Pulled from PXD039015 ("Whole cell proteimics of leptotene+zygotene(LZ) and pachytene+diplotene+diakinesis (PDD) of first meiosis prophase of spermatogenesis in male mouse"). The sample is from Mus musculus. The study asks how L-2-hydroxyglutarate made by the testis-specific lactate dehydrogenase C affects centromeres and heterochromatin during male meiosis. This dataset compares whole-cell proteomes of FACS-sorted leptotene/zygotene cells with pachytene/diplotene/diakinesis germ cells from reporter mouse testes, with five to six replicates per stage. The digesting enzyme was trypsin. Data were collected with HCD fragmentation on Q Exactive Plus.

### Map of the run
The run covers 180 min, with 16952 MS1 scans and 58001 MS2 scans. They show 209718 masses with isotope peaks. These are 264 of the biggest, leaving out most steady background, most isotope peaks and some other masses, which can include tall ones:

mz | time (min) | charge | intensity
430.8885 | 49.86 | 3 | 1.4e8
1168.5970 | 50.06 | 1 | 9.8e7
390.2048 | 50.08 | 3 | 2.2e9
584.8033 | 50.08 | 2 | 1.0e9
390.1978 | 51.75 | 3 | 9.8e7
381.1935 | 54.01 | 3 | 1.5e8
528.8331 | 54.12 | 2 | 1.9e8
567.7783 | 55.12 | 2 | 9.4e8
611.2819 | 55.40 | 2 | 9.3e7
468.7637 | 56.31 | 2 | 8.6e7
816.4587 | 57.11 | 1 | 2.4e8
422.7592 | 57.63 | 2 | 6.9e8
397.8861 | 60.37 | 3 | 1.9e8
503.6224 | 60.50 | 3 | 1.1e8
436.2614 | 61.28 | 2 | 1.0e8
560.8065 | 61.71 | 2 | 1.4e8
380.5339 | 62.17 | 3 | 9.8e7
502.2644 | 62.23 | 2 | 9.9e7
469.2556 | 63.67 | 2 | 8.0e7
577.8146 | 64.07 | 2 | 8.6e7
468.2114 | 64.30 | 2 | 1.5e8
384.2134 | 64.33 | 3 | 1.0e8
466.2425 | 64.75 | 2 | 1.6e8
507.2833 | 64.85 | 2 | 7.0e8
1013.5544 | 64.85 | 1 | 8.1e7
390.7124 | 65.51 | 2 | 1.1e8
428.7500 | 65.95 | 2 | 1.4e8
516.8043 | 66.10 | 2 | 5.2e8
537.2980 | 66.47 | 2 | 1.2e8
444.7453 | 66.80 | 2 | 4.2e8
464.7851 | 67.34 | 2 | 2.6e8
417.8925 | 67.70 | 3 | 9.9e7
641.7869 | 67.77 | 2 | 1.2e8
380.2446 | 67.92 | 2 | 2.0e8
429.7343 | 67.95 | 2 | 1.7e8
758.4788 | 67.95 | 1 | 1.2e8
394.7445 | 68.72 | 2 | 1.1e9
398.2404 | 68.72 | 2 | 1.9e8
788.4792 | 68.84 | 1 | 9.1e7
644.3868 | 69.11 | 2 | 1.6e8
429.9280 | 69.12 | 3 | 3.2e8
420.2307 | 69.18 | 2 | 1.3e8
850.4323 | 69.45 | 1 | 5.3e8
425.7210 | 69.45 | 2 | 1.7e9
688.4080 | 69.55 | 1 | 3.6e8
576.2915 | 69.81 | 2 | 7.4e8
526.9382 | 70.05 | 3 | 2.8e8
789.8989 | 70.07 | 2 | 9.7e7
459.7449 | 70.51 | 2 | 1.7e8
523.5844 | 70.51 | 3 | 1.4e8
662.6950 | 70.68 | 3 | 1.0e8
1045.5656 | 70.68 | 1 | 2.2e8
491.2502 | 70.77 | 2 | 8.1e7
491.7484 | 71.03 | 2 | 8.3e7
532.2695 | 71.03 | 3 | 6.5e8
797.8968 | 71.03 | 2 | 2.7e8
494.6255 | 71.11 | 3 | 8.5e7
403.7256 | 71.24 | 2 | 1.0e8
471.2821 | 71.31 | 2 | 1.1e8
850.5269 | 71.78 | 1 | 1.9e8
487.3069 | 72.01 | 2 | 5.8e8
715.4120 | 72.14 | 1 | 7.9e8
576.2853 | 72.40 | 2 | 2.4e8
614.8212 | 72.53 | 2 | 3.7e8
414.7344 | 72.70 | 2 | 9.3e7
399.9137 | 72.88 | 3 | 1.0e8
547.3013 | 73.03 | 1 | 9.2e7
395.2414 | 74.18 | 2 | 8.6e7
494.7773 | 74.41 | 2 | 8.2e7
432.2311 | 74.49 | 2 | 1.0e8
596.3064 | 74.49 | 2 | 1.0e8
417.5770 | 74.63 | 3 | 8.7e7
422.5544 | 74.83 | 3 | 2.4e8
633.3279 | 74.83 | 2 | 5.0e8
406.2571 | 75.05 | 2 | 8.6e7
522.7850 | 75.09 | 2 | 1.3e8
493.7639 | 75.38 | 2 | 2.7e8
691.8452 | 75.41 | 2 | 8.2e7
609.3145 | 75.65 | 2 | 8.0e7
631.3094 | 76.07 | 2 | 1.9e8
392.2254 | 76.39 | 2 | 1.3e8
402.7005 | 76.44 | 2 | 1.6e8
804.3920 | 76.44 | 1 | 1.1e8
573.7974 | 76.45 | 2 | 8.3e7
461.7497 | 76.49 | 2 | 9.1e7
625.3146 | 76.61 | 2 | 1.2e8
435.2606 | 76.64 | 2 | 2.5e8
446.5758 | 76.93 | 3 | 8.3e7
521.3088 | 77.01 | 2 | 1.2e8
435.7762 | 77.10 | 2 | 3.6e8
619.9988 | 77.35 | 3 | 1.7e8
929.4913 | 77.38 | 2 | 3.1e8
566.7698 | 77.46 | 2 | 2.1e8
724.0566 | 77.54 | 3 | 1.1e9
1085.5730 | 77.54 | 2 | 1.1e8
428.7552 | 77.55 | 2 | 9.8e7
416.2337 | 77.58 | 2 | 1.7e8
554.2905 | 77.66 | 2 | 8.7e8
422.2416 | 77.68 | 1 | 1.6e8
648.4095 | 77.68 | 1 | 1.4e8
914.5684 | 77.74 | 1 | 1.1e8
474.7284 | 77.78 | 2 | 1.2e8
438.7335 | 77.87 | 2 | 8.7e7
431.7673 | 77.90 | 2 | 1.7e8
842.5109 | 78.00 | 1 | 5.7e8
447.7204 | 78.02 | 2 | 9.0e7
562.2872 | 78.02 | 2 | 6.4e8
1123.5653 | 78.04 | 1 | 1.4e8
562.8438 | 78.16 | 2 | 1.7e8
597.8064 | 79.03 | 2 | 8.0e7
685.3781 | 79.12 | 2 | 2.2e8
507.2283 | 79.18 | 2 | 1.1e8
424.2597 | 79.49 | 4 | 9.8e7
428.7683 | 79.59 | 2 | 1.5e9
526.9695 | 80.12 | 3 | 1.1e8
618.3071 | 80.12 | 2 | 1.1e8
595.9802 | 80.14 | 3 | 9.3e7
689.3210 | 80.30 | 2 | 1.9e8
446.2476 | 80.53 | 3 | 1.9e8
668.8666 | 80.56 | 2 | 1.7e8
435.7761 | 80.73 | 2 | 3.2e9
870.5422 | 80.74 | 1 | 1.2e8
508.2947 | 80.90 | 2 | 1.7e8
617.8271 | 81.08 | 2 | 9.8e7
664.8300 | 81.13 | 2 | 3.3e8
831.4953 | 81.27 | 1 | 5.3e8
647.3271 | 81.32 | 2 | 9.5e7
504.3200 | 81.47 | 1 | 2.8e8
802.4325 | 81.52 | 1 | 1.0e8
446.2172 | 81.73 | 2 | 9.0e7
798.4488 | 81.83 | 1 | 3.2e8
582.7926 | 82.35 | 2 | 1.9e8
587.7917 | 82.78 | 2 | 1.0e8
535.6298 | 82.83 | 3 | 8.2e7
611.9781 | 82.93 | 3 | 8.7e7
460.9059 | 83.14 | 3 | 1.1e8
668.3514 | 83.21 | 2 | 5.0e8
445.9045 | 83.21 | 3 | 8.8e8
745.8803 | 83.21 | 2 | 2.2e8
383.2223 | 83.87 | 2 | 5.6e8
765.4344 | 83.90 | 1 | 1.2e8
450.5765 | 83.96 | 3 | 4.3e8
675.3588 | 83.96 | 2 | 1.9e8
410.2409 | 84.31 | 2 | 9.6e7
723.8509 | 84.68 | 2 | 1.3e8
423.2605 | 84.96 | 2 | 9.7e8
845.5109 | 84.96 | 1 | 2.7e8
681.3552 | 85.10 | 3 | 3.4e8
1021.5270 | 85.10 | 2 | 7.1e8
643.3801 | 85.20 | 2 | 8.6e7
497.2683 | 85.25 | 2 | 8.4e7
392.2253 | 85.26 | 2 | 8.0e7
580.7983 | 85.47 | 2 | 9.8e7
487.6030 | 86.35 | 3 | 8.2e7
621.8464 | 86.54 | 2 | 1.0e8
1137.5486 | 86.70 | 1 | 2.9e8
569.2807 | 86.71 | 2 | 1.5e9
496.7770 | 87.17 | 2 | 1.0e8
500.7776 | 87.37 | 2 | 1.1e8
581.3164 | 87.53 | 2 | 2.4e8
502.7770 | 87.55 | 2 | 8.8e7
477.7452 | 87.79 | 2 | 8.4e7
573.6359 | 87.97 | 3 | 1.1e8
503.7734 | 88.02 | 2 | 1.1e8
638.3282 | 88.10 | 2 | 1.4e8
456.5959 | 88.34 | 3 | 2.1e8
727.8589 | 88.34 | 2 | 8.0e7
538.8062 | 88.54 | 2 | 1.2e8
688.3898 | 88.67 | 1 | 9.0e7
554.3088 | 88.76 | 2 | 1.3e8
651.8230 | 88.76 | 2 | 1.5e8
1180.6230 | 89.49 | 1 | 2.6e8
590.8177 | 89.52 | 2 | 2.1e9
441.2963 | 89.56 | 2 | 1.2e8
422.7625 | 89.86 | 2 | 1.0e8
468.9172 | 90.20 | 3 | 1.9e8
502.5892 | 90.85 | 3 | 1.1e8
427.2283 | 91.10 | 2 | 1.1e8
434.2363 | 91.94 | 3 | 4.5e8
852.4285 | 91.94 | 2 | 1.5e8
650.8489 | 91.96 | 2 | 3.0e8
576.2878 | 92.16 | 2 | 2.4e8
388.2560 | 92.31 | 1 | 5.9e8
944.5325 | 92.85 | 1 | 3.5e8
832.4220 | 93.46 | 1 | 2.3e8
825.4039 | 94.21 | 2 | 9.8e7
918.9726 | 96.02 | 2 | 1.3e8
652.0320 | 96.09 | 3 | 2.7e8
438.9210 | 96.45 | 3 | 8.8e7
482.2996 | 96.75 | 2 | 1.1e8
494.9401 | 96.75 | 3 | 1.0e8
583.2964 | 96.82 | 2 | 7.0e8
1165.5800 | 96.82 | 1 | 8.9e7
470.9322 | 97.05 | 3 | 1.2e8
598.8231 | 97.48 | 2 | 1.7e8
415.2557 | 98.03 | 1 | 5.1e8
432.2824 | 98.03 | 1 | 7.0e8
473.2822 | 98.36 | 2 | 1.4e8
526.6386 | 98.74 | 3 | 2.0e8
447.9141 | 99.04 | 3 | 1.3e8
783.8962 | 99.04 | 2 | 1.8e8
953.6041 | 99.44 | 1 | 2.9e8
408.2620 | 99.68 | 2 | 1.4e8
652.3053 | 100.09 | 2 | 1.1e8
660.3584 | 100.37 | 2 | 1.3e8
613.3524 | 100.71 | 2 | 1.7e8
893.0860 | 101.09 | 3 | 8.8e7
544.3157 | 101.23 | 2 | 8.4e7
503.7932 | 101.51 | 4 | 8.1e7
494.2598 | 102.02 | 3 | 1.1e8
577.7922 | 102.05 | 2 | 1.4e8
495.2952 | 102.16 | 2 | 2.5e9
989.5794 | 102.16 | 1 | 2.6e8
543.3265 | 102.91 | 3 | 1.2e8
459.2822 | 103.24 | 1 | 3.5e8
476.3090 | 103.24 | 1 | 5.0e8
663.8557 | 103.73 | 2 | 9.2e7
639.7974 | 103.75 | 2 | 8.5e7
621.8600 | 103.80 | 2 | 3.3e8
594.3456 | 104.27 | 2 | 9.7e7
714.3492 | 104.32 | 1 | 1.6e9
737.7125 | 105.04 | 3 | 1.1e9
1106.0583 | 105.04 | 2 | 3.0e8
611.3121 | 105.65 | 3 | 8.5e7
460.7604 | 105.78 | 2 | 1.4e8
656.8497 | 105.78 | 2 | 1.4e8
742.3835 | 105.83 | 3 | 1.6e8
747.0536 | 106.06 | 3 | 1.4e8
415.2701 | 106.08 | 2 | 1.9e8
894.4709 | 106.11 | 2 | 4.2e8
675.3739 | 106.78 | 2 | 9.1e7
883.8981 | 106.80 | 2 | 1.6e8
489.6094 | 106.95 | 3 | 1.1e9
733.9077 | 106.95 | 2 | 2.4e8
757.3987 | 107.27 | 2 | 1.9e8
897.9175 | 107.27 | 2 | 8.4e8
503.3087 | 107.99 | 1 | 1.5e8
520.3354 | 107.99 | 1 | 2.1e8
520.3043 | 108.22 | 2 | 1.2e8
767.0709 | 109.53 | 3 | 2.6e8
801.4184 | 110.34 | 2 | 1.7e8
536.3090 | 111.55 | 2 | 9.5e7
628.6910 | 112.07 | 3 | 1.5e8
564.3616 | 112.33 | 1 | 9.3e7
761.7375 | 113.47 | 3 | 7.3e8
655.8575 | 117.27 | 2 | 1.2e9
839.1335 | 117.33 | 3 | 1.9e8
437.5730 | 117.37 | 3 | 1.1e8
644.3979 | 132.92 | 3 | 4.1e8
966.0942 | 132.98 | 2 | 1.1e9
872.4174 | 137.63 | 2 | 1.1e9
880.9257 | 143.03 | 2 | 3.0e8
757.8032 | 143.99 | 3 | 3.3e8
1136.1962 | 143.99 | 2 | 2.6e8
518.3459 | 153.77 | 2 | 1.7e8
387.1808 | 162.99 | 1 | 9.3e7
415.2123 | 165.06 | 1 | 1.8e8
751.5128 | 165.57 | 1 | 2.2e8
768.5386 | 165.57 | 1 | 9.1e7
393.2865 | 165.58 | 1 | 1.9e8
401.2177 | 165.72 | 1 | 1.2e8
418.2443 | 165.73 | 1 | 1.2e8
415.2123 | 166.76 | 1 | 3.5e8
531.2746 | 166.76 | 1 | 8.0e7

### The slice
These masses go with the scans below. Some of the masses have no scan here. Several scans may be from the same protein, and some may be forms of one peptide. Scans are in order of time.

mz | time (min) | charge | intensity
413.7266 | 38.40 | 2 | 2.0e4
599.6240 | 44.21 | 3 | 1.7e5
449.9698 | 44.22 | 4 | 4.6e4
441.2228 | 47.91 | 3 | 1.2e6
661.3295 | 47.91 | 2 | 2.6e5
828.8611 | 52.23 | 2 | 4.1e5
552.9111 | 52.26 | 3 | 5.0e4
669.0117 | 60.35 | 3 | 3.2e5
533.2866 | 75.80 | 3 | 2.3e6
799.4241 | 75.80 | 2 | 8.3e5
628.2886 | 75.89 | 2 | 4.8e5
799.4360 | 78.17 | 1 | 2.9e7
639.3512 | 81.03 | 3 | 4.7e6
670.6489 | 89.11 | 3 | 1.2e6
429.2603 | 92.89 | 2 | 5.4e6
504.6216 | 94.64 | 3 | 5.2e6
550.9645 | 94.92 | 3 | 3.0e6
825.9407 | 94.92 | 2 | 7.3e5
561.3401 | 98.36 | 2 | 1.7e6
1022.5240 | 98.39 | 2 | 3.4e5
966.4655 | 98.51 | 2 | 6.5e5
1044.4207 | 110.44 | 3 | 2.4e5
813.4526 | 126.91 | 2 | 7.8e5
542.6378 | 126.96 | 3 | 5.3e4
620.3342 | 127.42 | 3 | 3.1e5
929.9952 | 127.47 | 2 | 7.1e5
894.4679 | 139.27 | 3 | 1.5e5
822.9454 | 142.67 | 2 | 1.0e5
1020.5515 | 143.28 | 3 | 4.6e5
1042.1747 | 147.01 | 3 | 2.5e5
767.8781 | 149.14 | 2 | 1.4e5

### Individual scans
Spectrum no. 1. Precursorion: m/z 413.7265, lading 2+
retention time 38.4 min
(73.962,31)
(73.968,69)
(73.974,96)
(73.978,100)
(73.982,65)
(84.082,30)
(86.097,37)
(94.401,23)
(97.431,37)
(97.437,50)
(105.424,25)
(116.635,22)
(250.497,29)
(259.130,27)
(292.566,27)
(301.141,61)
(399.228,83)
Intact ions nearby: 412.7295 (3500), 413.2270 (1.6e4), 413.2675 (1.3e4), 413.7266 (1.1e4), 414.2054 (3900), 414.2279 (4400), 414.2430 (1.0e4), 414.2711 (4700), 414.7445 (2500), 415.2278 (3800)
Assignments: b_4 = 399.228, immonium L/I = 86.097, immonium K-17 = 84.082
Leading candidate: LEGVSGHK (confidence 60%)

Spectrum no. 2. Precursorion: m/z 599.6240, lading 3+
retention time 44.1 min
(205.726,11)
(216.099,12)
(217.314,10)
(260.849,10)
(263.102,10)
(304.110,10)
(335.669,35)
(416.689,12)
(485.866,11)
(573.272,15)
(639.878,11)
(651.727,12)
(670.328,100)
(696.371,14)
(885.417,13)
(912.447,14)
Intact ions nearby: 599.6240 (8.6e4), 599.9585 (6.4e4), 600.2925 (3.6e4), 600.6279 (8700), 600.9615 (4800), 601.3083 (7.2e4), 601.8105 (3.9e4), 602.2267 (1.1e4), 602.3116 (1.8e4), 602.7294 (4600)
Assignments: y_6 = 670.328, y_6^2 = 335.669, y_5 = 573.272, b_9 = 912.447, b_7 = 696.371, y_8 = 885.417, int. SQ = 216.099
Leading candidate: KPQAEAASESQPSSHSR (confidence 90%)

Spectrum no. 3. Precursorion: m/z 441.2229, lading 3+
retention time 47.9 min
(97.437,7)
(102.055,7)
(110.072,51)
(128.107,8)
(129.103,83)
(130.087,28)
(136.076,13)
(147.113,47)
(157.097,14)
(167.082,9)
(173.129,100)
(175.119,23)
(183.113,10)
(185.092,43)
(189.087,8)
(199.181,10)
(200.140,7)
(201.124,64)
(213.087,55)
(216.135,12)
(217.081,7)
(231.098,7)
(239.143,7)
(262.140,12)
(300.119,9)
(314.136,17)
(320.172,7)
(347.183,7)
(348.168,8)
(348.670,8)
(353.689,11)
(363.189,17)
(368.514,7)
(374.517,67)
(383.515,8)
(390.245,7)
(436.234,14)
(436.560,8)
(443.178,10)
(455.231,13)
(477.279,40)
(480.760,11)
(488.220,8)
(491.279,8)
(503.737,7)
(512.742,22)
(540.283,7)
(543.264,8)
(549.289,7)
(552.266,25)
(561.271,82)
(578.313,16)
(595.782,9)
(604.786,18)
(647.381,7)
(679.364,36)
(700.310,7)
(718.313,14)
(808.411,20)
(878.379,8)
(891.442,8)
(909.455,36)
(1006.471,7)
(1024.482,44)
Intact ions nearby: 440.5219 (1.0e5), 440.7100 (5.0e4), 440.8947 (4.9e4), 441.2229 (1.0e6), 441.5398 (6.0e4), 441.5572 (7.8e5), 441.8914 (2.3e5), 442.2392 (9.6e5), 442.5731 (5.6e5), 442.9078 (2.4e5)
Assignments: a_2 = 173.129, y_1-18 = 129.103, y_10^2 = 561.271, y_10^3 = 374.517, b_2 = 201.124, int. PD = 213.087, y_1 = 147.113, y_9 = 1024.482, int. SP = 185.092, y_8 = 909.455, y_6 = 679.364, y_1-17 = 130.087, y_10-18^2 = 552.266, y_9^2 = 512.742, y_7 = 808.411, y_11^2 = 604.786, y_3 = 363.189, int. PDT = 314.136, y_5 = 578.313, int. SP-28 = 157.097, y_8^2 = 455.231, y_2 = 262.140, int. SK = 216.135, int. PDTE = 443.178, b_2-18 = 183.113, y_11-18^2 = 595.782, int. SP-18 = 167.082, int. SPD = 300.119, int. TS = 189.087, y_4 = 491.279, y_8-18 = 891.442, y_9-18 = 1006.471, immonium E = 102.055, y_9-18^2 = 503.737, int. DT = 217.081, int. TE = 231.098
Leading candidate: ISPDTETSKTDK (confidence 99%)

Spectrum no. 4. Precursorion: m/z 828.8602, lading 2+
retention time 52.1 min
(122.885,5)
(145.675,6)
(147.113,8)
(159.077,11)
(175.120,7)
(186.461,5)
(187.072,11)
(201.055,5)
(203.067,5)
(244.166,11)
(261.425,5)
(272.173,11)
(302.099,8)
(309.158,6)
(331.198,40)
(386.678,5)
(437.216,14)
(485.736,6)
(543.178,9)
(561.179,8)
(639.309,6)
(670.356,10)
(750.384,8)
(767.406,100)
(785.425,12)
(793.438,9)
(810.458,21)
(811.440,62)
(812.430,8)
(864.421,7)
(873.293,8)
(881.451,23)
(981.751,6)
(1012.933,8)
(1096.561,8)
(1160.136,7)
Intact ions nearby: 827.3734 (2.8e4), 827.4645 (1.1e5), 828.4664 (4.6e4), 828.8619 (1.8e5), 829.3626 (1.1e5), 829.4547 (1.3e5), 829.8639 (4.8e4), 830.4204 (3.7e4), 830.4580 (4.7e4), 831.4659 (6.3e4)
Assignments: y_7 = 767.406, y_3 = 331.198, y_8 = 881.451, int. QNPP = 437.216, a_2 = 159.077, b_2 = 187.072, y_6 = 670.356, y_1 = 147.113, y_7-17 = 750.384, b_9-17 = 873.293, b_3 = 302.099, b_6 = 561.179, y_8-17 = 864.421, int. NPP = 309.158, int. DS = 203.067
Leading candidate: DADSGDSQNPPNQPSK (confidence 99%)

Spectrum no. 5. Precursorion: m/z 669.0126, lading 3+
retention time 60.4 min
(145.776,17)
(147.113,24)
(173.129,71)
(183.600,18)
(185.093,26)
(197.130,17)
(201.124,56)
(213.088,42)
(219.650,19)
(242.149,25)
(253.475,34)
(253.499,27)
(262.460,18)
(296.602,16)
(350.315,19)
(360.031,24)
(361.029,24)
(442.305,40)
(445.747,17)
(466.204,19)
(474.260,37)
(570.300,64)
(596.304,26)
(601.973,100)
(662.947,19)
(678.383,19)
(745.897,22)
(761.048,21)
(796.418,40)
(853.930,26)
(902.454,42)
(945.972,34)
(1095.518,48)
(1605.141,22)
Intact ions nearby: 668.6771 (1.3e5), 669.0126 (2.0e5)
Assignments: y_16^3 = 601.973, a_2 = 173.129, b_2 = 201.124, y_16^2 = 902.454, y_14^2 = 796.418, y_4 = 474.260, y_17^2 = 945.972, y_15^2 = 853.930, y_1 = 147.113, y_13^2 = 745.897
Leading candidate: ISPDTETSKTDKVQPTEK with an M+1 precursor (confidence 90%)

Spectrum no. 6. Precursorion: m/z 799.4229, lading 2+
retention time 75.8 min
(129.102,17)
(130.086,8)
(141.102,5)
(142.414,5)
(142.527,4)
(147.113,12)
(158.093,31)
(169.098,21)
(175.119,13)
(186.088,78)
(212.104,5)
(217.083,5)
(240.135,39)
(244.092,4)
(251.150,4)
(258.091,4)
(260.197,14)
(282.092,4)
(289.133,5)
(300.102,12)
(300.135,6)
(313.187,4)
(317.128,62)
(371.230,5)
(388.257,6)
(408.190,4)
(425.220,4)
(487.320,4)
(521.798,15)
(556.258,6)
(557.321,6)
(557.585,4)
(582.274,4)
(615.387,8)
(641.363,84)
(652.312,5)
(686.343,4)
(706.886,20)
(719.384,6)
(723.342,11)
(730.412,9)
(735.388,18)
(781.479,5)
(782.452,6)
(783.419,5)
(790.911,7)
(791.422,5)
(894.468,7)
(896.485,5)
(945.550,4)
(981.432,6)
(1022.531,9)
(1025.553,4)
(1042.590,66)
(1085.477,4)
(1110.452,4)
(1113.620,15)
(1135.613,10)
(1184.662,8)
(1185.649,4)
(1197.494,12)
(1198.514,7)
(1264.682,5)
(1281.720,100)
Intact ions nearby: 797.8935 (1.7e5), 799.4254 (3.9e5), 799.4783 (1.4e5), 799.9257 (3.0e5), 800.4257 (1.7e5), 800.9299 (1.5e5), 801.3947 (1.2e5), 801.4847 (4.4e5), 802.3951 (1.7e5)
Assignments: y_12 = 1281.720, y_12^2 = 641.363, b_2 = 186.088, y_9 = 1042.590, b_3 = 317.128, int. PAA = 240.135, a_2 = 158.093, int. PA = 169.098, y_13^2 = 706.886, y_1-18 = 129.102, y_10 = 1113.620, y_9^2 = 521.798, y_2 = 260.197, y_1 = 147.113, b_3-17 = 300.102, y_6 = 730.412, y_1-17 = 130.086, y_5 = 615.387, y_11 = 1184.662, precursor-17^2 = 790.911, y_3 = 388.257, y_10^2 = 557.321, b_6 = 556.258, y_3-17 = 371.230, a_3 = 289.133, int. PA-28 = 141.102, y_12-17 = 1264.682, y_4 = 487.320, int. DQ = 244.092, int. PSK = 313.187, y_9-17 = 1025.553, y_8 = 945.550
Leading candidate: NAMPAAPSKDQVQLK (confidence 99%)

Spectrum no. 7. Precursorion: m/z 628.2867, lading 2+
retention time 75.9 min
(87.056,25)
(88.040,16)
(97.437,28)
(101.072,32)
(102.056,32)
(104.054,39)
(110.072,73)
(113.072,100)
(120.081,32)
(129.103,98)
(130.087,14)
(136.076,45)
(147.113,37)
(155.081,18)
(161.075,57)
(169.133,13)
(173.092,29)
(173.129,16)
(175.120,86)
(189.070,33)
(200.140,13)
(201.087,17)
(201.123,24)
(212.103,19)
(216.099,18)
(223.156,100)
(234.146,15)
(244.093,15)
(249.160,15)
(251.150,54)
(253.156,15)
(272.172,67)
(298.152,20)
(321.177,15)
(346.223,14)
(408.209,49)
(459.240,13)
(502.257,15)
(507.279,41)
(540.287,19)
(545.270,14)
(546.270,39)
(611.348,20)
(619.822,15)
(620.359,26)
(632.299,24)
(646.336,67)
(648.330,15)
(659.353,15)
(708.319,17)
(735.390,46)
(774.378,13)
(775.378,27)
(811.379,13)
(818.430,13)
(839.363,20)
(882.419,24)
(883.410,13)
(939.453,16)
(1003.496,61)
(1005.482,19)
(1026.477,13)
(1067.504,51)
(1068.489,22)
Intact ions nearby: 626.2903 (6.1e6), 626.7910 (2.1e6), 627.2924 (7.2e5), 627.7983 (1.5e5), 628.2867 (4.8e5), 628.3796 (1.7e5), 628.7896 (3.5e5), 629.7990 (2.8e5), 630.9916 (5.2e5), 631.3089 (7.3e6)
Assignments: y_1-18 = 129.103, a_2 = 161.075, y_11 = 1067.504, y_4 = 408.209, y_7 = 735.390, y_5 = 507.279, immonium M = 104.054, y_1 = 147.113, b_2 = 189.070, y_6 = 620.359, y_8 = 882.419, immonium D = 88.040, y_3 = 321.177, y_2 = 234.146, y_1-17 = 130.087, y_8-64 = 818.430
Leading candidate: GMGGAM[Oxidation]DLVSSSK (confidence 99%)

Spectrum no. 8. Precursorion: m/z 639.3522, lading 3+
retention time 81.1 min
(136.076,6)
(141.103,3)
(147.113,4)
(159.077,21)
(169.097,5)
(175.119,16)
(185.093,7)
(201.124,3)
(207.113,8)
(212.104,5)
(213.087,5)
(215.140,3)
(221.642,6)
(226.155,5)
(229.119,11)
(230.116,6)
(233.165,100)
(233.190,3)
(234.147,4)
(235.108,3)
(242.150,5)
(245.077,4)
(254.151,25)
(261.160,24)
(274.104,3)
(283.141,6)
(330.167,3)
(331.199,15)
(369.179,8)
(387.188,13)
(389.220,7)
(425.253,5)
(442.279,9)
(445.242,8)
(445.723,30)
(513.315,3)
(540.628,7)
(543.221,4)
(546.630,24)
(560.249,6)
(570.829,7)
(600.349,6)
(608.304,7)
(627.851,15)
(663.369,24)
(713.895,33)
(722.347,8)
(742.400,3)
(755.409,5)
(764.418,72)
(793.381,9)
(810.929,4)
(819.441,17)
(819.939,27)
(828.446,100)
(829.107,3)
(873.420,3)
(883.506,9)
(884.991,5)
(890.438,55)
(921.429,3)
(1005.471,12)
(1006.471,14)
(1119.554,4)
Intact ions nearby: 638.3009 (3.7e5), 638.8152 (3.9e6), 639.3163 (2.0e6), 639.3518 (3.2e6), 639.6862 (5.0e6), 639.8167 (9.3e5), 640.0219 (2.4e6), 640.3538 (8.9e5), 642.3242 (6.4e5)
Assignments: a_2 = 233.165, y_16^2 = 828.446, y_15^2 = 764.418, y_14^2 = 713.895, y_16-17^2 = 819.939, y_13^2 = 663.369, b_2 = 261.160, y_16-18^2 = 819.441, y_1 = 175.119, y_12^2 = 627.851, y_9 = 883.506, y_4 = 442.279, int. PS = 185.093, b_3 = 389.220, y_11^2 = 570.829, int. QT = 230.116, y_6 = 600.349, y_4^2 = 221.642, int. QT-18 = 212.104, y_15-18^2 = 755.409, int. AP = 169.097, y_17^2 = 884.991, int. IQ = 242.150, y_4-17 = 425.253, int. AP-28 = 141.103, y_5 = 513.315
Leading candidate: FIQTTANTRPSVSAPAVR (confidence 99%)
Probable second peptide in the scan: GTLDPANYNPSK, 2+, precursor 638.81. Ions: y_1 = 147.113, b_2 = 159.077, y_2 = 234.147, y_3 = 331.199, b_4 = 387.188, y_4 = 445.242, y_5 = 608.304, y_6 = 722.347, y_7 = 793.381, y_8 = 890.438, y_9 = 1005.471

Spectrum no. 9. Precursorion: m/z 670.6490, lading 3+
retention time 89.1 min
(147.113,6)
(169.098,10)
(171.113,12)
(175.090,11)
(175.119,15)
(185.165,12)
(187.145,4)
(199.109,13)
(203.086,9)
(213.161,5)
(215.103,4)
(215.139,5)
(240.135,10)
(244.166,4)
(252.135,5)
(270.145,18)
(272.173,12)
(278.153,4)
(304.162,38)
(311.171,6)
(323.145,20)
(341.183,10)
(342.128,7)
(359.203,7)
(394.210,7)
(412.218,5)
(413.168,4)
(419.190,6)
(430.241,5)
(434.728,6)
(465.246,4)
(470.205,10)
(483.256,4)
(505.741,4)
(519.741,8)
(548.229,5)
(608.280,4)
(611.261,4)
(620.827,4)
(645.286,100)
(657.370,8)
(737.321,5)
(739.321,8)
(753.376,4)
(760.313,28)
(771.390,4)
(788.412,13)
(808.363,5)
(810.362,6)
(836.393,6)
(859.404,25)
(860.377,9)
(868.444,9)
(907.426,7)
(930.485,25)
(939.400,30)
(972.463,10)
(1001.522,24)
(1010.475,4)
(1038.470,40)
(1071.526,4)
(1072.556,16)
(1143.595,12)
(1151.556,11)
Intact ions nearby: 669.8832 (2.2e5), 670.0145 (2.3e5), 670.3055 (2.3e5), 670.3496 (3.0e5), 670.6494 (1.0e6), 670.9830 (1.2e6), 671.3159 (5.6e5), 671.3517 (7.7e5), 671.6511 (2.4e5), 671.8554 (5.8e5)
Assignments: y_5 = 645.286, b_10 = 1038.470, y_2 = 304.162, b_9 = 939.400, y_6 = 760.313, y_5^2 = 323.145, y_1 = 175.119, int. VI-28 = 185.165, b_11 = 1151.556, a_2 = 175.090, b_9^2 = 470.205, y_8 = 972.463, b_2 = 203.086, b_10^2 = 519.741, b_7 = 739.321, int. DPE = 342.128, b_8 = 810.362, y_3 = 419.190, int. VI = 213.161, y_4 = 548.229, b_6 = 611.261, y_9 = 1071.526, int. VD = 215.103, a_10 = 1010.475
Leading candidate: MAGVDHQAEVIVDPEDER (confidence 99%)

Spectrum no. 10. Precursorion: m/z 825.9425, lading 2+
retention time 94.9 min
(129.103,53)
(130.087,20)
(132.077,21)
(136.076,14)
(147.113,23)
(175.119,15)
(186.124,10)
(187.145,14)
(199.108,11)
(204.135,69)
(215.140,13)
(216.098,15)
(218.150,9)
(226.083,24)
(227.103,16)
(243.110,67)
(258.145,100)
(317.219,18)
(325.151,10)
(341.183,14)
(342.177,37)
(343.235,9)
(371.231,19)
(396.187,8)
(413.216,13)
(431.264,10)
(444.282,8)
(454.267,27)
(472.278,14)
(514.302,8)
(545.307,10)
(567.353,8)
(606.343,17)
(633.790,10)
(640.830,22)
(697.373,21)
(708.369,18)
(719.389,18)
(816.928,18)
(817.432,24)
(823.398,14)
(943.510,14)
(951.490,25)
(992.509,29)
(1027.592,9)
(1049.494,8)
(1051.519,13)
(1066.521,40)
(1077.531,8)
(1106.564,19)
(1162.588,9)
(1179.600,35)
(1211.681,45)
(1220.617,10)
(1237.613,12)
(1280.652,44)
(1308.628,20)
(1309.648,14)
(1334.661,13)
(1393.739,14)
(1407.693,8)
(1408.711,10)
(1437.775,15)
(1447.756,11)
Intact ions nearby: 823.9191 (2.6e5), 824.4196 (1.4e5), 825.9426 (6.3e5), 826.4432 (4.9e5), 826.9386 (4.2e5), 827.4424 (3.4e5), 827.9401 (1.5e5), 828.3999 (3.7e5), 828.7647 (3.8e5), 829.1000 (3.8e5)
Assignments: b_3 = 258.145, y_2 = 204.135, y_1-18 = 129.103, y_11 = 1280.652, y_9 = 1066.521, int. NNI = 342.177, y_10 = 1179.600, b_5-18 = 454.267, y_8 = 951.490, precursor-17^2 = 817.432, y_1 = 147.113, y_11^2 = 640.830, y_12^2 = 697.373, y_1-17 = 130.087, b_10 = 1106.564, b_4 = 371.231, y_6 = 708.369, y_3 = 317.219, precursor-18^2 = 816.928, y_12 = 1393.739, b_9 = 943.510, b_5 = 472.278, immonium Y = 136.076, y_7 = 823.398, int. LT-28 = 187.145, b_12 = 1334.661, int. LT = 215.140, b_13 = 1447.756, y_5 = 545.307, b_11 = 1220.617, y_4 = 431.264, y_2-18 = 186.124, y_10-17 = 1162.588, a_4 = 343.235, b_6-18 = 567.353, a_5 = 444.282, y_9-17 = 1049.494
Leading candidate: SGILTLDKDYNNIGK (confidence 99%)

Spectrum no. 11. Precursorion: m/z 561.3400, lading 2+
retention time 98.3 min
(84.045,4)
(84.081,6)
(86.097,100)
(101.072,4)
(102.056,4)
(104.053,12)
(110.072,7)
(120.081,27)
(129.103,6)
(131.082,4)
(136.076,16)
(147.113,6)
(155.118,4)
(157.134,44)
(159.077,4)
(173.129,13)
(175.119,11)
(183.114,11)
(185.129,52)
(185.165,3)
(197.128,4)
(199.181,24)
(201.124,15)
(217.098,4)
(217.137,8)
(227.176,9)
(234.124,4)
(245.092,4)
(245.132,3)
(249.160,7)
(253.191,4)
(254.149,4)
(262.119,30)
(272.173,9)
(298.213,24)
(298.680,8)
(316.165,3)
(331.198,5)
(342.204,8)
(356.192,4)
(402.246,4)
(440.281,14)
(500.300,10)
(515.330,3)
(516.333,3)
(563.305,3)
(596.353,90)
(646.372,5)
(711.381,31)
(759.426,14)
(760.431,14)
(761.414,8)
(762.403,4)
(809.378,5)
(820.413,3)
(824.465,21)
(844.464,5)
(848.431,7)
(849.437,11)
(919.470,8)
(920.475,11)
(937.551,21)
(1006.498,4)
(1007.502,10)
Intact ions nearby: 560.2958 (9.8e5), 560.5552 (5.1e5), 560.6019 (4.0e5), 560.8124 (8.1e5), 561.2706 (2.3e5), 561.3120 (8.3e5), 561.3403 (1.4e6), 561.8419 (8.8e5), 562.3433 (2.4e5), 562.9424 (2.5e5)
Assignments: immonium L/I = 86.097, y_5 = 596.353, b_2 = 185.129, a_2 = 157.134, y_6 = 711.381, b_3 = 298.213, int. IL-28 = 199.181, y_8 = 937.551, y_7 = 824.465, y_1 = 175.119, y_2 = 272.173, int. IL = 227.176, int. LID = 342.204, y_5^2 = 298.680, immonium Q = 101.072, y_6^2 = 356.192, immonium Q-17 = 84.045, int. VP = 197.128
Leading candidate: AILIDPQVPR (confidence 99%)

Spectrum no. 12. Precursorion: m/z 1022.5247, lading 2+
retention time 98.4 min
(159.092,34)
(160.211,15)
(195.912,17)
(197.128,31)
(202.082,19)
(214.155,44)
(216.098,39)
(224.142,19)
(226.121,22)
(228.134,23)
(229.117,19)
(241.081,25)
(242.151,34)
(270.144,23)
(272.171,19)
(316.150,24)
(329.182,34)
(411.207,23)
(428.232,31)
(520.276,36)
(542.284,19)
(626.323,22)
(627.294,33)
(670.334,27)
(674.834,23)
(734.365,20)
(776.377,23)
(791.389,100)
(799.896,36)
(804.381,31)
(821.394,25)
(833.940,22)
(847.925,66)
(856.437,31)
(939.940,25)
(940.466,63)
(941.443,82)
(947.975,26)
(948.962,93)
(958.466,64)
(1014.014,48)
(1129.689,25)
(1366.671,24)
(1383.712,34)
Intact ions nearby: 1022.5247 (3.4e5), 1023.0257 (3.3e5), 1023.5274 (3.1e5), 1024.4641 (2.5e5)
Assignments: b_13-17^2 = 791.389, b_7-17 = 941.443, b_14-17^2 = 847.925, b_7 = 958.466, b_7-18 = 940.466, precursor-17^2 = 1014.014, a_2 = 214.155, int. QS = 216.098, b_13^2 = 799.896, int. QSI = 329.182, b_2 = 242.151, immonium W = 159.092, b_10-17^2 = 627.294, b_3 = 428.232, b_6-17 = 804.381, b_14^2 = 856.437, b_16-18^2 = 947.975, b_11-17 = 1366.671, y_3-17 = 316.150, y_2-18 = 228.134, b_3-17 = 411.207, int. PQ = 226.121, b_12-17^2 = 734.365, b_2-18 = 224.142, y_2-17 = 229.117, int. SN = 202.082
Leading candidate: QLWQQHHPQSITNLSNL (confidence 90%)

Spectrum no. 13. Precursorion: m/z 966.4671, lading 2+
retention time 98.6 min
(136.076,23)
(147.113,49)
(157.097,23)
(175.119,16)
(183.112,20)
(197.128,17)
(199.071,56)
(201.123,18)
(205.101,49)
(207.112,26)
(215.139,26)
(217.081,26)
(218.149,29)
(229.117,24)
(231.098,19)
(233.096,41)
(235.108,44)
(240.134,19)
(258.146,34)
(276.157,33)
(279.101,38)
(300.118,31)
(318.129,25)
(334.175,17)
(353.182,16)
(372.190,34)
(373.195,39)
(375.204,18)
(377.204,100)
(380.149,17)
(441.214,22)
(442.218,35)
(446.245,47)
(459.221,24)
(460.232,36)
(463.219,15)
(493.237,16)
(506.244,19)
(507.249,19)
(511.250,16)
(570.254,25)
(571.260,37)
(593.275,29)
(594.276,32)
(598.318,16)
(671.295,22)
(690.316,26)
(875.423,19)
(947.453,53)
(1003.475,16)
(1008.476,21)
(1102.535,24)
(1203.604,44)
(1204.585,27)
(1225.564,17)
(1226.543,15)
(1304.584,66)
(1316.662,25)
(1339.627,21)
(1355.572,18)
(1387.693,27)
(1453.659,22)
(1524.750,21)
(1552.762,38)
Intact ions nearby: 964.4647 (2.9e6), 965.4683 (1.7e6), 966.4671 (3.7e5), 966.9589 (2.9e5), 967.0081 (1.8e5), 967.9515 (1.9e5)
Assignments: y_12 = 1304.584, b_15 = 1552.762, y_2 = 279.101, a_2 = 215.139, y_3 = 380.149, b_5-18 = 511.250, b_3-18 = 353.182
Leading candidate: ELQSAVPRDVEDGGVTME (confidence 60%)

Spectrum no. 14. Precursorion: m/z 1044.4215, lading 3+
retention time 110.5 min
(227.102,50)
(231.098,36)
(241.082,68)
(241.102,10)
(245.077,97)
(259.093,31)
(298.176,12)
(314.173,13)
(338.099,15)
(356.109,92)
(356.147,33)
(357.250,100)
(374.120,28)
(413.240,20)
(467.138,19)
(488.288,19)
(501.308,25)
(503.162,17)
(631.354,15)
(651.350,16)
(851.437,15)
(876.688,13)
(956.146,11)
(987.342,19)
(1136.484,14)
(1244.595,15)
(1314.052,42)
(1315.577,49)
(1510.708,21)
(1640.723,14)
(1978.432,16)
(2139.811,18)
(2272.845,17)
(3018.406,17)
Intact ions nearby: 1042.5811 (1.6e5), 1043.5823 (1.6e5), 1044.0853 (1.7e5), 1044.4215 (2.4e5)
Assignments: y_3 = 357.250, int. ED = 245.077, b_3-18 = 356.109, b_2-18 = 241.082, int. EP = 227.102, y_22^2 = 1314.052, a_2 = 231.098, int. EPE = 356.147, b_2 = 259.093, b_3 = 374.120, b_8 = 987.342, y_4 = 488.288, b_4 = 503.162, y_5 = 651.350, y_7 = 851.437, y_10 = 1244.595, y_19^2 = 1136.484, y_14 = 1640.723
Leading candidate: EEDEPEEEDEEEMGHAETYAEYMPIK with an M+2 precursor (confidence 90%)

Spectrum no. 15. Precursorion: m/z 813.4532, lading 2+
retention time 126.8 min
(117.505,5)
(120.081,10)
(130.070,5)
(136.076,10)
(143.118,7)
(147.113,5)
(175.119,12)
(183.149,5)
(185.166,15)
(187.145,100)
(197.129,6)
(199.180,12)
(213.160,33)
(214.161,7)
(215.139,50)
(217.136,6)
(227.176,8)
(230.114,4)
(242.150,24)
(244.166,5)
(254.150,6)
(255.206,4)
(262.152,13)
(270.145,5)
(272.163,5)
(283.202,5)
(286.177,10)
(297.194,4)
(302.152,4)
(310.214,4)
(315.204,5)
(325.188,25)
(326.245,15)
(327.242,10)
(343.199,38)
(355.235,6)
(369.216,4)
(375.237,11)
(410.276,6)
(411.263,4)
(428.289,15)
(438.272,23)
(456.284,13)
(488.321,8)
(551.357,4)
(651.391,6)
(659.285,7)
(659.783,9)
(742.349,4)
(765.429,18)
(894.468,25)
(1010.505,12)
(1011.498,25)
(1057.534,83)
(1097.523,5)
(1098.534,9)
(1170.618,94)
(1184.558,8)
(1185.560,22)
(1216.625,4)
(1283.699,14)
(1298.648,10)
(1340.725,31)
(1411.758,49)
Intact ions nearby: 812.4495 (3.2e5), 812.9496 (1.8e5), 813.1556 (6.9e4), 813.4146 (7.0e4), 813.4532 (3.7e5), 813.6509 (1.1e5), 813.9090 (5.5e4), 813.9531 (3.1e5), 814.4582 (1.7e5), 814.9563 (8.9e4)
Assignments: a_2 = 187.145, y_9 = 1170.618, y_8 = 1057.534, b_2 = 215.139, y_12 = 1411.758, b_4 = 343.199, y_11 = 1340.725, b_4-18 = 325.188, y_7 = 894.468, int. IAG = 242.150, b_5-18 = 438.272, y_6 = 765.429, a_5 = 428.289, y_10 = 1283.699, y_2 = 262.152, b_5 = 456.284, int. II-28 = 199.180, y_1 = 175.119, y_3 = 375.237, immonium Y = 136.076, b_3 = 286.177, y_4 = 488.321, int. II = 227.176, y_5 = 651.391, b_2-18 = 197.129, int. IAGI = 355.235, a_4 = 315.204, b_6-18 = 551.357
Leading candidate: TIAGIIYENYLLSR (confidence 99%)

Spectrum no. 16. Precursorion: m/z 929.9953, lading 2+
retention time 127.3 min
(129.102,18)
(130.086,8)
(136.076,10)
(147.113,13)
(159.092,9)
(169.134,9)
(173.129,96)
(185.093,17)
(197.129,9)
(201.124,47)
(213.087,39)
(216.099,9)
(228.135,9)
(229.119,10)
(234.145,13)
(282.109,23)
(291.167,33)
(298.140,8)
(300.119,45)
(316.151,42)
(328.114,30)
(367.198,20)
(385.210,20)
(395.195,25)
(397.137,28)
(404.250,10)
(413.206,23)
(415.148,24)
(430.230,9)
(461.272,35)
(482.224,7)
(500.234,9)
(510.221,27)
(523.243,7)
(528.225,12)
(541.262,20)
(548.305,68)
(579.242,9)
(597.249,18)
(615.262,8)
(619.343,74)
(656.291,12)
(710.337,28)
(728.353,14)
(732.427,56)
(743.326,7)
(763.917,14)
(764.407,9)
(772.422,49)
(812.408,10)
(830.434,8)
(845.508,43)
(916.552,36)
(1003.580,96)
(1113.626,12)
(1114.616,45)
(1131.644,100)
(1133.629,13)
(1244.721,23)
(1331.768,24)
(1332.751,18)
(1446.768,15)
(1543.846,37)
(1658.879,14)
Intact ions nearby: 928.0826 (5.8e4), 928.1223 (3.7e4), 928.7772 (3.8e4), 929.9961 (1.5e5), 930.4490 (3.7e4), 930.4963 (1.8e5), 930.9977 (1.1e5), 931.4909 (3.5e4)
Assignments: y_12 = 1131.644, y_11 = 1003.580, a_2 = 173.129, y_7 = 619.343, y_6 = 548.305, y_8 = 732.427, y_16^2 = 772.422, b_2 = 201.124, y_12-17 = 1114.616, int. PDS = 300.119, y_9 = 845.508, b_3 = 316.151, int. DP = 213.087, y_16 = 1543.846, y_10 = 916.552, y_5 = 461.272, y_3 = 291.167, int. DPD = 328.114, b_7-18 = 710.337, b_5-18 = 510.221, b_4-18 = 395.195, int. DPDS = 415.148, y_14 = 1331.768, b_4 = 413.206, int. PDS-18 = 282.109, y_13 = 1244.721, int. PDSIQ = 541.262, a_4 = 385.210, y_1-18 = 129.102, b_6-18 = 597.249, int. DP-28 = 185.093, y_15 = 1446.768, y_17 = 1658.879, b_7 = 728.353, y_16-17^2 = 763.917, y_2 = 234.145, y_1 = 147.113, y_12-18 = 1113.626, b_5 = 528.225, int. ID = 229.119, y_4 = 404.250, int. GLG = 228.135, int. QS = 216.099, a_5 = 500.234, b_6 = 615.262, y_1-17 = 130.086, b_3-18 = 298.140
Leading candidate: SIDPDSIQSALLASGLGSK (confidence 99%)

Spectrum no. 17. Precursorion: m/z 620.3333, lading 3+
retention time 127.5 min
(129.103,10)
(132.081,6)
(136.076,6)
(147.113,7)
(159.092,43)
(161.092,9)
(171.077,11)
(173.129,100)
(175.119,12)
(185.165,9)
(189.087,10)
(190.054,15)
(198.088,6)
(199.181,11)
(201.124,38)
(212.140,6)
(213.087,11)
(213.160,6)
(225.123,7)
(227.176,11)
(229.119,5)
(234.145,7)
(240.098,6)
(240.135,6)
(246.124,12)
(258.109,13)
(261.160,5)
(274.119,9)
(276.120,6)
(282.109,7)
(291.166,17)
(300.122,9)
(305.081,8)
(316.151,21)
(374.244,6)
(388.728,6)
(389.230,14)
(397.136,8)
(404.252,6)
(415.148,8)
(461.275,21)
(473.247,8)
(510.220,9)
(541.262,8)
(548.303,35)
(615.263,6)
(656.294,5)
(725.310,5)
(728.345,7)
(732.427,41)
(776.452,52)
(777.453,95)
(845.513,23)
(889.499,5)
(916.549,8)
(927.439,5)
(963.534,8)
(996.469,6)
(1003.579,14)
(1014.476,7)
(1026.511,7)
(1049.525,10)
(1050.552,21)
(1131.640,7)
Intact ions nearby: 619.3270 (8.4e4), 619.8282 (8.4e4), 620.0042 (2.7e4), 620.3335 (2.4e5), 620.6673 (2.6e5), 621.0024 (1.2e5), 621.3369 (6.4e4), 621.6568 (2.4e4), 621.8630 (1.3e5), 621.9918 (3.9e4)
The same neutral mass as scan 16, in a different charge state and at about the same time. Shared peaks include that scan's y_4, y_5, y_6, y_8, y_9, y_10, y_11 and y_12.
Assignments: a_2 = 173.129, y_8 = 732.427, b_2 = 201.124, y_6 = 548.303, y_9 = 845.513, b_3 = 316.151, y_5 = 461.275, y_3 = 291.166, y_11 = 1003.579, int. LL-28 = 199.181, int. DP = 213.087, int. LL = 227.176, y_1-18 = 129.103, b_5-18 = 510.220, int. PDS = 300.122, y_10 = 916.549, int. PDSIQ = 541.262, int. DPDS = 415.148, y_12 = 1131.640, y_2 = 234.145, b_10 = 1014.476, y_1 = 147.113, int. PDS-18 = 282.109, b_7 = 728.345, b_6 = 615.263, y_4 = 404.252, b_10-18 = 996.469, int. ID = 229.119
Leading candidate: SIDPDSIQSALLASGLGSK (confidence 99%)

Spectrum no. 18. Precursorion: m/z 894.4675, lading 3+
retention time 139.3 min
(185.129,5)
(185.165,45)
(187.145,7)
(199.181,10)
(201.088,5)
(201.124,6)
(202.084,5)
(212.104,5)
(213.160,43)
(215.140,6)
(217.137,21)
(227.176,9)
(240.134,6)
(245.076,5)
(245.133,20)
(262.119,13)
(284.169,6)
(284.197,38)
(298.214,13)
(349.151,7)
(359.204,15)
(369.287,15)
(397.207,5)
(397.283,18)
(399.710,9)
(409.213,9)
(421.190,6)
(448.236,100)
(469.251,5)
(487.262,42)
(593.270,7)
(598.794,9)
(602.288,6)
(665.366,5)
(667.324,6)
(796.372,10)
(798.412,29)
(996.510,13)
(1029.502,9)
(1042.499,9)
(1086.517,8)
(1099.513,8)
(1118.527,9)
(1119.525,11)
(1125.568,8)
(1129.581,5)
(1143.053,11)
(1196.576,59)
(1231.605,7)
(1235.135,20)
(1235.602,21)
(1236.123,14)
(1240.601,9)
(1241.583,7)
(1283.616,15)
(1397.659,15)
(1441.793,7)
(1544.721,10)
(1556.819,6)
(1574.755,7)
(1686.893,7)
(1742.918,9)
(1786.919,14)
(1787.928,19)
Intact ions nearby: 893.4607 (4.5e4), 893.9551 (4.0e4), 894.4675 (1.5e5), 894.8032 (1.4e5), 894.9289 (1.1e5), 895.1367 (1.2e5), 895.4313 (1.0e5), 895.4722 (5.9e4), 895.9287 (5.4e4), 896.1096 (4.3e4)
Assignments: y_8^2 = 448.236, a_2 = 185.165, b_2 = 213.160, y_4 = 487.262, b_3 = 284.197, y_7 = 798.412, y_21^2 = 1235.135, b_15 13C = 1787.928, b_4 = 397.283, y_3 = 359.204, a_4 = 369.287, b_15 = 1786.919, int. ALL = 298.214, y_9 = 996.510, y_19^2 = 1143.053, int. LL-28 = 199.181, y_11 = 1240.601, int. LL = 227.176, y_7^2 = 399.710, y_10 = 1125.568, y_18^2 = 1086.517, b_12 = 1441.793, int. TL-28 = 187.145, int. TL = 215.140, y_5 = 602.288, b_13 = 1556.819, int. AL = 185.129, y_4-18 = 469.251, int. DE = 245.076
Leading candidate: LVALLDTLDRW[Dioxidation]IDETPPVDQPSR (confidence 80%)

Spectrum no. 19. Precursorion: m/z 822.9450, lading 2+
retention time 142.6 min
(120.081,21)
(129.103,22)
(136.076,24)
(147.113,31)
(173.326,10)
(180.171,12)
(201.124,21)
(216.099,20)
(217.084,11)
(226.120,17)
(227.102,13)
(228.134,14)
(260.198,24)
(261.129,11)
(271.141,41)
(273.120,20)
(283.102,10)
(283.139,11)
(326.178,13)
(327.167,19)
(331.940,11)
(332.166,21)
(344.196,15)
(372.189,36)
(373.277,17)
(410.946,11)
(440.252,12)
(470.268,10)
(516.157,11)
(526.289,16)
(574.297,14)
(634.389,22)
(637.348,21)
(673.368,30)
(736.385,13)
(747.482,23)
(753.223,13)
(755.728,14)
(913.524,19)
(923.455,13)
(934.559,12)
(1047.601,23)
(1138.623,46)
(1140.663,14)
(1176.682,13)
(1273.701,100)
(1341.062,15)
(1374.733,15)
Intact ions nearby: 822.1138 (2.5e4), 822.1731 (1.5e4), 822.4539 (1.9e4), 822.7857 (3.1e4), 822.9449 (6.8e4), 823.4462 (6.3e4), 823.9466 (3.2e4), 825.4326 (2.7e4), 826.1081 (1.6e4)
Assignments: y_10 = 1273.701, b_3 = 271.141, b_4 = 372.189, y_1 = 147.113, y_2 = 260.198, y_6 = 747.482, y_8 = 1047.601, y_5 = 634.389, a_2 = 129.103, y_10^2 = 637.348, immonium F = 120.081, int. GNT = 273.120, int. NT = 216.099, y_3 = 373.277, a_4 = 344.196, y_11 = 1374.733, int. LN = 228.134, y_12-17^2 = 736.385, int. PE = 227.102
Leading candidate: VGNTPENWLNFLLK (confidence 99%)

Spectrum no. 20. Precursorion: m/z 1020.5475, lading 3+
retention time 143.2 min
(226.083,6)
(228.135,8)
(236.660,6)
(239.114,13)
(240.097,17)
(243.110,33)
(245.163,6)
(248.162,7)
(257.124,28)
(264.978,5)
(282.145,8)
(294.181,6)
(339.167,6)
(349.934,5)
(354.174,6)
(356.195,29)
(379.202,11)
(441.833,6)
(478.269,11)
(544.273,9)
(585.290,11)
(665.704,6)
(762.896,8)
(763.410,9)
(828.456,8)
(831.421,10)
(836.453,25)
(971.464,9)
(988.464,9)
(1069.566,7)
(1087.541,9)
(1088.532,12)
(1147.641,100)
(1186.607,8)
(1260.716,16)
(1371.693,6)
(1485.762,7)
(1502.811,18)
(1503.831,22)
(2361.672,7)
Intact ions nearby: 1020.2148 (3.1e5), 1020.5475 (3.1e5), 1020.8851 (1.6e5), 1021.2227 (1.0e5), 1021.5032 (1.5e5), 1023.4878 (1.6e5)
Assignments: y_11 = 1147.641, int. NQ = 243.110, int. QIN = 356.195, b_2 = 257.124, y_8 = 836.453, y_14 = 1502.811, b_2-17 = 240.097, y_12 = 1260.716, b_2-18 = 239.114, y_3 = 379.202, int. PPSTTT = 585.290, y_4 = 478.269, b_9-17 = 971.464, b_9 = 988.464, b_10 = 1087.541, int. PPS = 282.145, int. IN = 228.135, y_2 = 248.162, b_3 = 354.174
Leading candidate: QQPPSTTTFVLN[Deamidated]QINQLPTLGSTIVMTK with an M+1 precursor (confidence 50%); QQPPSTTTFVLNQIN[Deamidated]QLPTLGSTIVMTK with an M+1 precursor (confidence 15%); QQPPSTTTFVLNQINQLPTLGSTIVMTK with an M+2 precursor (confidence 10%); QQPPSTTTFVLNQ[Deamidated]INQLPTLGSTIVMTK with an M+1 precursor (confidence 10%)

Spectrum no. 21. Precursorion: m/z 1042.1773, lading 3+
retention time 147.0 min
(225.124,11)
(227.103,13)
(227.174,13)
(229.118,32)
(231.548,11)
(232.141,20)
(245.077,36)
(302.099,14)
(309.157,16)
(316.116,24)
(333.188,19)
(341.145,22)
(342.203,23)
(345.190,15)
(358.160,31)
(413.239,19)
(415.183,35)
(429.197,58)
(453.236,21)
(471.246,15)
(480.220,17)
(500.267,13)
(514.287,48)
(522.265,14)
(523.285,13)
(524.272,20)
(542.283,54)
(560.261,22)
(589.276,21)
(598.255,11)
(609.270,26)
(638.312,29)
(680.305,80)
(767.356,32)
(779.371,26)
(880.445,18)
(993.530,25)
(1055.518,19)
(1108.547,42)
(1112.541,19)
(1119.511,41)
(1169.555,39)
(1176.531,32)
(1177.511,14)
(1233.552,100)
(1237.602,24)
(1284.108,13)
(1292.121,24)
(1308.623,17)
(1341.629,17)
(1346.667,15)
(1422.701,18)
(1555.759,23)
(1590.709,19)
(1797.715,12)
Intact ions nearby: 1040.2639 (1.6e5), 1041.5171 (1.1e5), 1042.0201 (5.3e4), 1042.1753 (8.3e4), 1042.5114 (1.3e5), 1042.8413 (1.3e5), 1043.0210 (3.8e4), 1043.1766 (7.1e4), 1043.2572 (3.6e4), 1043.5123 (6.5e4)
Assignments: y_12 = 1233.552, y_6 = 680.305, b_4 = 429.197, b_5 = 542.283, a_5 = 514.287, y_10 = 1119.511, y_12-64 = 1169.555, int. ED = 245.077, int. DELG = 415.183, int. DL = 229.118, y_11 = 1176.531, int. EDL = 358.160, int. PPNTLD = 638.312, y_7 = 779.371, y_5 = 609.270, int. AED = 316.116, y_24^2 = 1292.121, int. LID = 342.203, y_10^2 = 560.261, int. PEN = 341.145, y_2 = 232.141, b_5-18 = 524.272, y_3 = 333.188, y_11-64 = 1112.541, y_15 = 1590.709, y_10-64 = 1055.518, y_4 = 480.220, b_12 = 1308.623, int. PPN = 309.157, int. LDEL = 471.246, int. PPNTL = 523.285, int. LI = 227.174, int. PE = 227.103
Leading candidate: LAEDLPPNTLDELIDELGGPENVAEM[Oxidation]TGR (confidence 90%)

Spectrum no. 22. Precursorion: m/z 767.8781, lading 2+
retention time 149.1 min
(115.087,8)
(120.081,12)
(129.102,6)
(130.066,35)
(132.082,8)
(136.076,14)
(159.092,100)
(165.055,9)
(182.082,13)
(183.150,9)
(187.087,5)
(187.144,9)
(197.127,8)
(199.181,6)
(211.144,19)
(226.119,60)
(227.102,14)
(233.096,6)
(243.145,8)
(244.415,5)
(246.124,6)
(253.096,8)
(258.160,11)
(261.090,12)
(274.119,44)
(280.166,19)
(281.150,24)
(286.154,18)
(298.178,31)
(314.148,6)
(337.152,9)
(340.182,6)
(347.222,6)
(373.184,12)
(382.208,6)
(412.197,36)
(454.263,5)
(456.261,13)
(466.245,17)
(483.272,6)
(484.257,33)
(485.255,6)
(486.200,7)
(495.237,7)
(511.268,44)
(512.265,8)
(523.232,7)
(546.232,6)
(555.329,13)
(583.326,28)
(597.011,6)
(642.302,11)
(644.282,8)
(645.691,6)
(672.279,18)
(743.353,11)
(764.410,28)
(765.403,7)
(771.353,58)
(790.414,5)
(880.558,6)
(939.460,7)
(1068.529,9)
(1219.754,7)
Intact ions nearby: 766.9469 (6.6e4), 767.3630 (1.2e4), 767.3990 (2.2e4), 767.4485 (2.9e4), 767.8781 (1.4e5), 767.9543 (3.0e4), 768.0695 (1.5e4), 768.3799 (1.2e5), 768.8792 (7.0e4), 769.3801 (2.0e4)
Assignments: immonium W = 159.092, b_6 = 771.353, int. PQWV = 511.268, int. PQW = 412.197, int. PISW = 484.257, int. PIS = 298.178, y_6 = 764.410, int. PISWV = 583.326, y_2 = 281.150, int. PIS-18 = 280.166, b_5 = 672.279, immonium Y = 136.076, y_1 = 182.082, b_2 = 261.090, a_6 = 743.353, b_9 = 1068.529, b_4 = 486.200, a_2 = 233.096
Leading candidate: MEPQWVPISWVY (confidence 99%)

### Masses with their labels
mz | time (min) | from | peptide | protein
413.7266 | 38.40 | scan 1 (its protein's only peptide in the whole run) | LEGVSGHK (uncertain) | Eng, if the peptide is right (rests on one peptide)
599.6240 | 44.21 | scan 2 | KPQAEAASESQPSSHSR | Tex13d
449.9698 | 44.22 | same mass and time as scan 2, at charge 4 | KPQAEAASESQPSSHSR | Tex13d
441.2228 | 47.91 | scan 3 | ISPDTETSKTDK | Tgoln1
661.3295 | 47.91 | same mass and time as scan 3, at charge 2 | ISPDTETSKTDK | Tgoln1
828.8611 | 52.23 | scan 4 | DADSGDSQNPPNQPSK | Tgoln1 (or a close relative)
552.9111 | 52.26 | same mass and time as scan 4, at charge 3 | DADSGDSQNPPNQPSK | Tgoln1 (or a close relative)
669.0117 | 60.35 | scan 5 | ISPDTETSKTDKVQPTEK with an M+1 precursor | Tgoln1
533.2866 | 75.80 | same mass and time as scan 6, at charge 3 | NAMPAAPSKDQVQLK | Sbno1
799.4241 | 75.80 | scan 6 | NAMPAAPSKDQVQLK | Sbno1
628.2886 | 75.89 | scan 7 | GMGGAM[Oxidation]DLVSSSK | Oxct1
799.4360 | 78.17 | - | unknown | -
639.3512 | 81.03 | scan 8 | FIQTTANTRPSVSAPAVR | Sbno1
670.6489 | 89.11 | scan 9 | MAGVDHQAEVIVDPEDER | Bysl
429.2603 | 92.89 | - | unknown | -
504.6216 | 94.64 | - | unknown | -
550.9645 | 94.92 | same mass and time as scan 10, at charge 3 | SGILTLDKDYNNIGK | Sbno1
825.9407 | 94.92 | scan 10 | SGILTLDKDYNNIGK | Sbno1
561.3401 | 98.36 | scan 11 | AILIDPQVPR | Tex13d
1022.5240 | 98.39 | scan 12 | QLWQQHHPQSITNLSNL | Sbno1
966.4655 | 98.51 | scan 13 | ELQSAVPRDVEDGGVTME (uncertain) | Bysl, if the peptide is right
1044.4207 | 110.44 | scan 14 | EEDEPEEEDEEEMGHAETYAEYMPIK with an M+2 precursor | Sbno1
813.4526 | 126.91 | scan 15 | TIAGIIYENYLLSR | Sbno1
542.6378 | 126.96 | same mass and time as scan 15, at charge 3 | TIAGIIYENYLLSR | Sbno1
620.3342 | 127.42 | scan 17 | SIDPDSIQSALLASGLGSK | Sbno1
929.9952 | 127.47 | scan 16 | SIDPDSIQSALLASGLGSK | Sbno1
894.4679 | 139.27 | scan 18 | LVALLDTLDRW[Dioxidation]IDETPPVDQPSR (uncertain) | Ptpa, if the peptide is right
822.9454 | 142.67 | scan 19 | VGNTPENWLNFLLK | Ttk
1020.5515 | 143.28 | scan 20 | QQPPSTTTFVLN[Deamidated]QINQLPTLGSTIVMTK with an M+1 precursor (uncertain) | a variant or close relative of Sbno1
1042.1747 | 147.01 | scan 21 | LAEDLPPNTLDELIDELGGPENVAEM[Oxidation]TGR | Sbno1
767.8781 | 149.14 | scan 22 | MEPQWVPISWVY | Pals2

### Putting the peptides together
- Scans 2 and 11: 2 peptides of TEX13 family member D (Tex13d, A0A0G2JGA3). These scans cover residues 52-61 and 478-494 of its 530 residues.
- Scans 3, 4 and 5: 3 peptides of Trans-Golgi network integral membrane protein 1 (Tgoln1, Q62313). These scans cover residues 25-40 and 181-198 of its 353 residues. 1 of the peptides could also come from a close relative.
- Scans 6, 8, 10, 12, 14, 15, 16, 17, 20 and 21: 9 peptides of Protein strawberry notch homolog 1 (Sbno1, Q689Z5) or of its close relatives.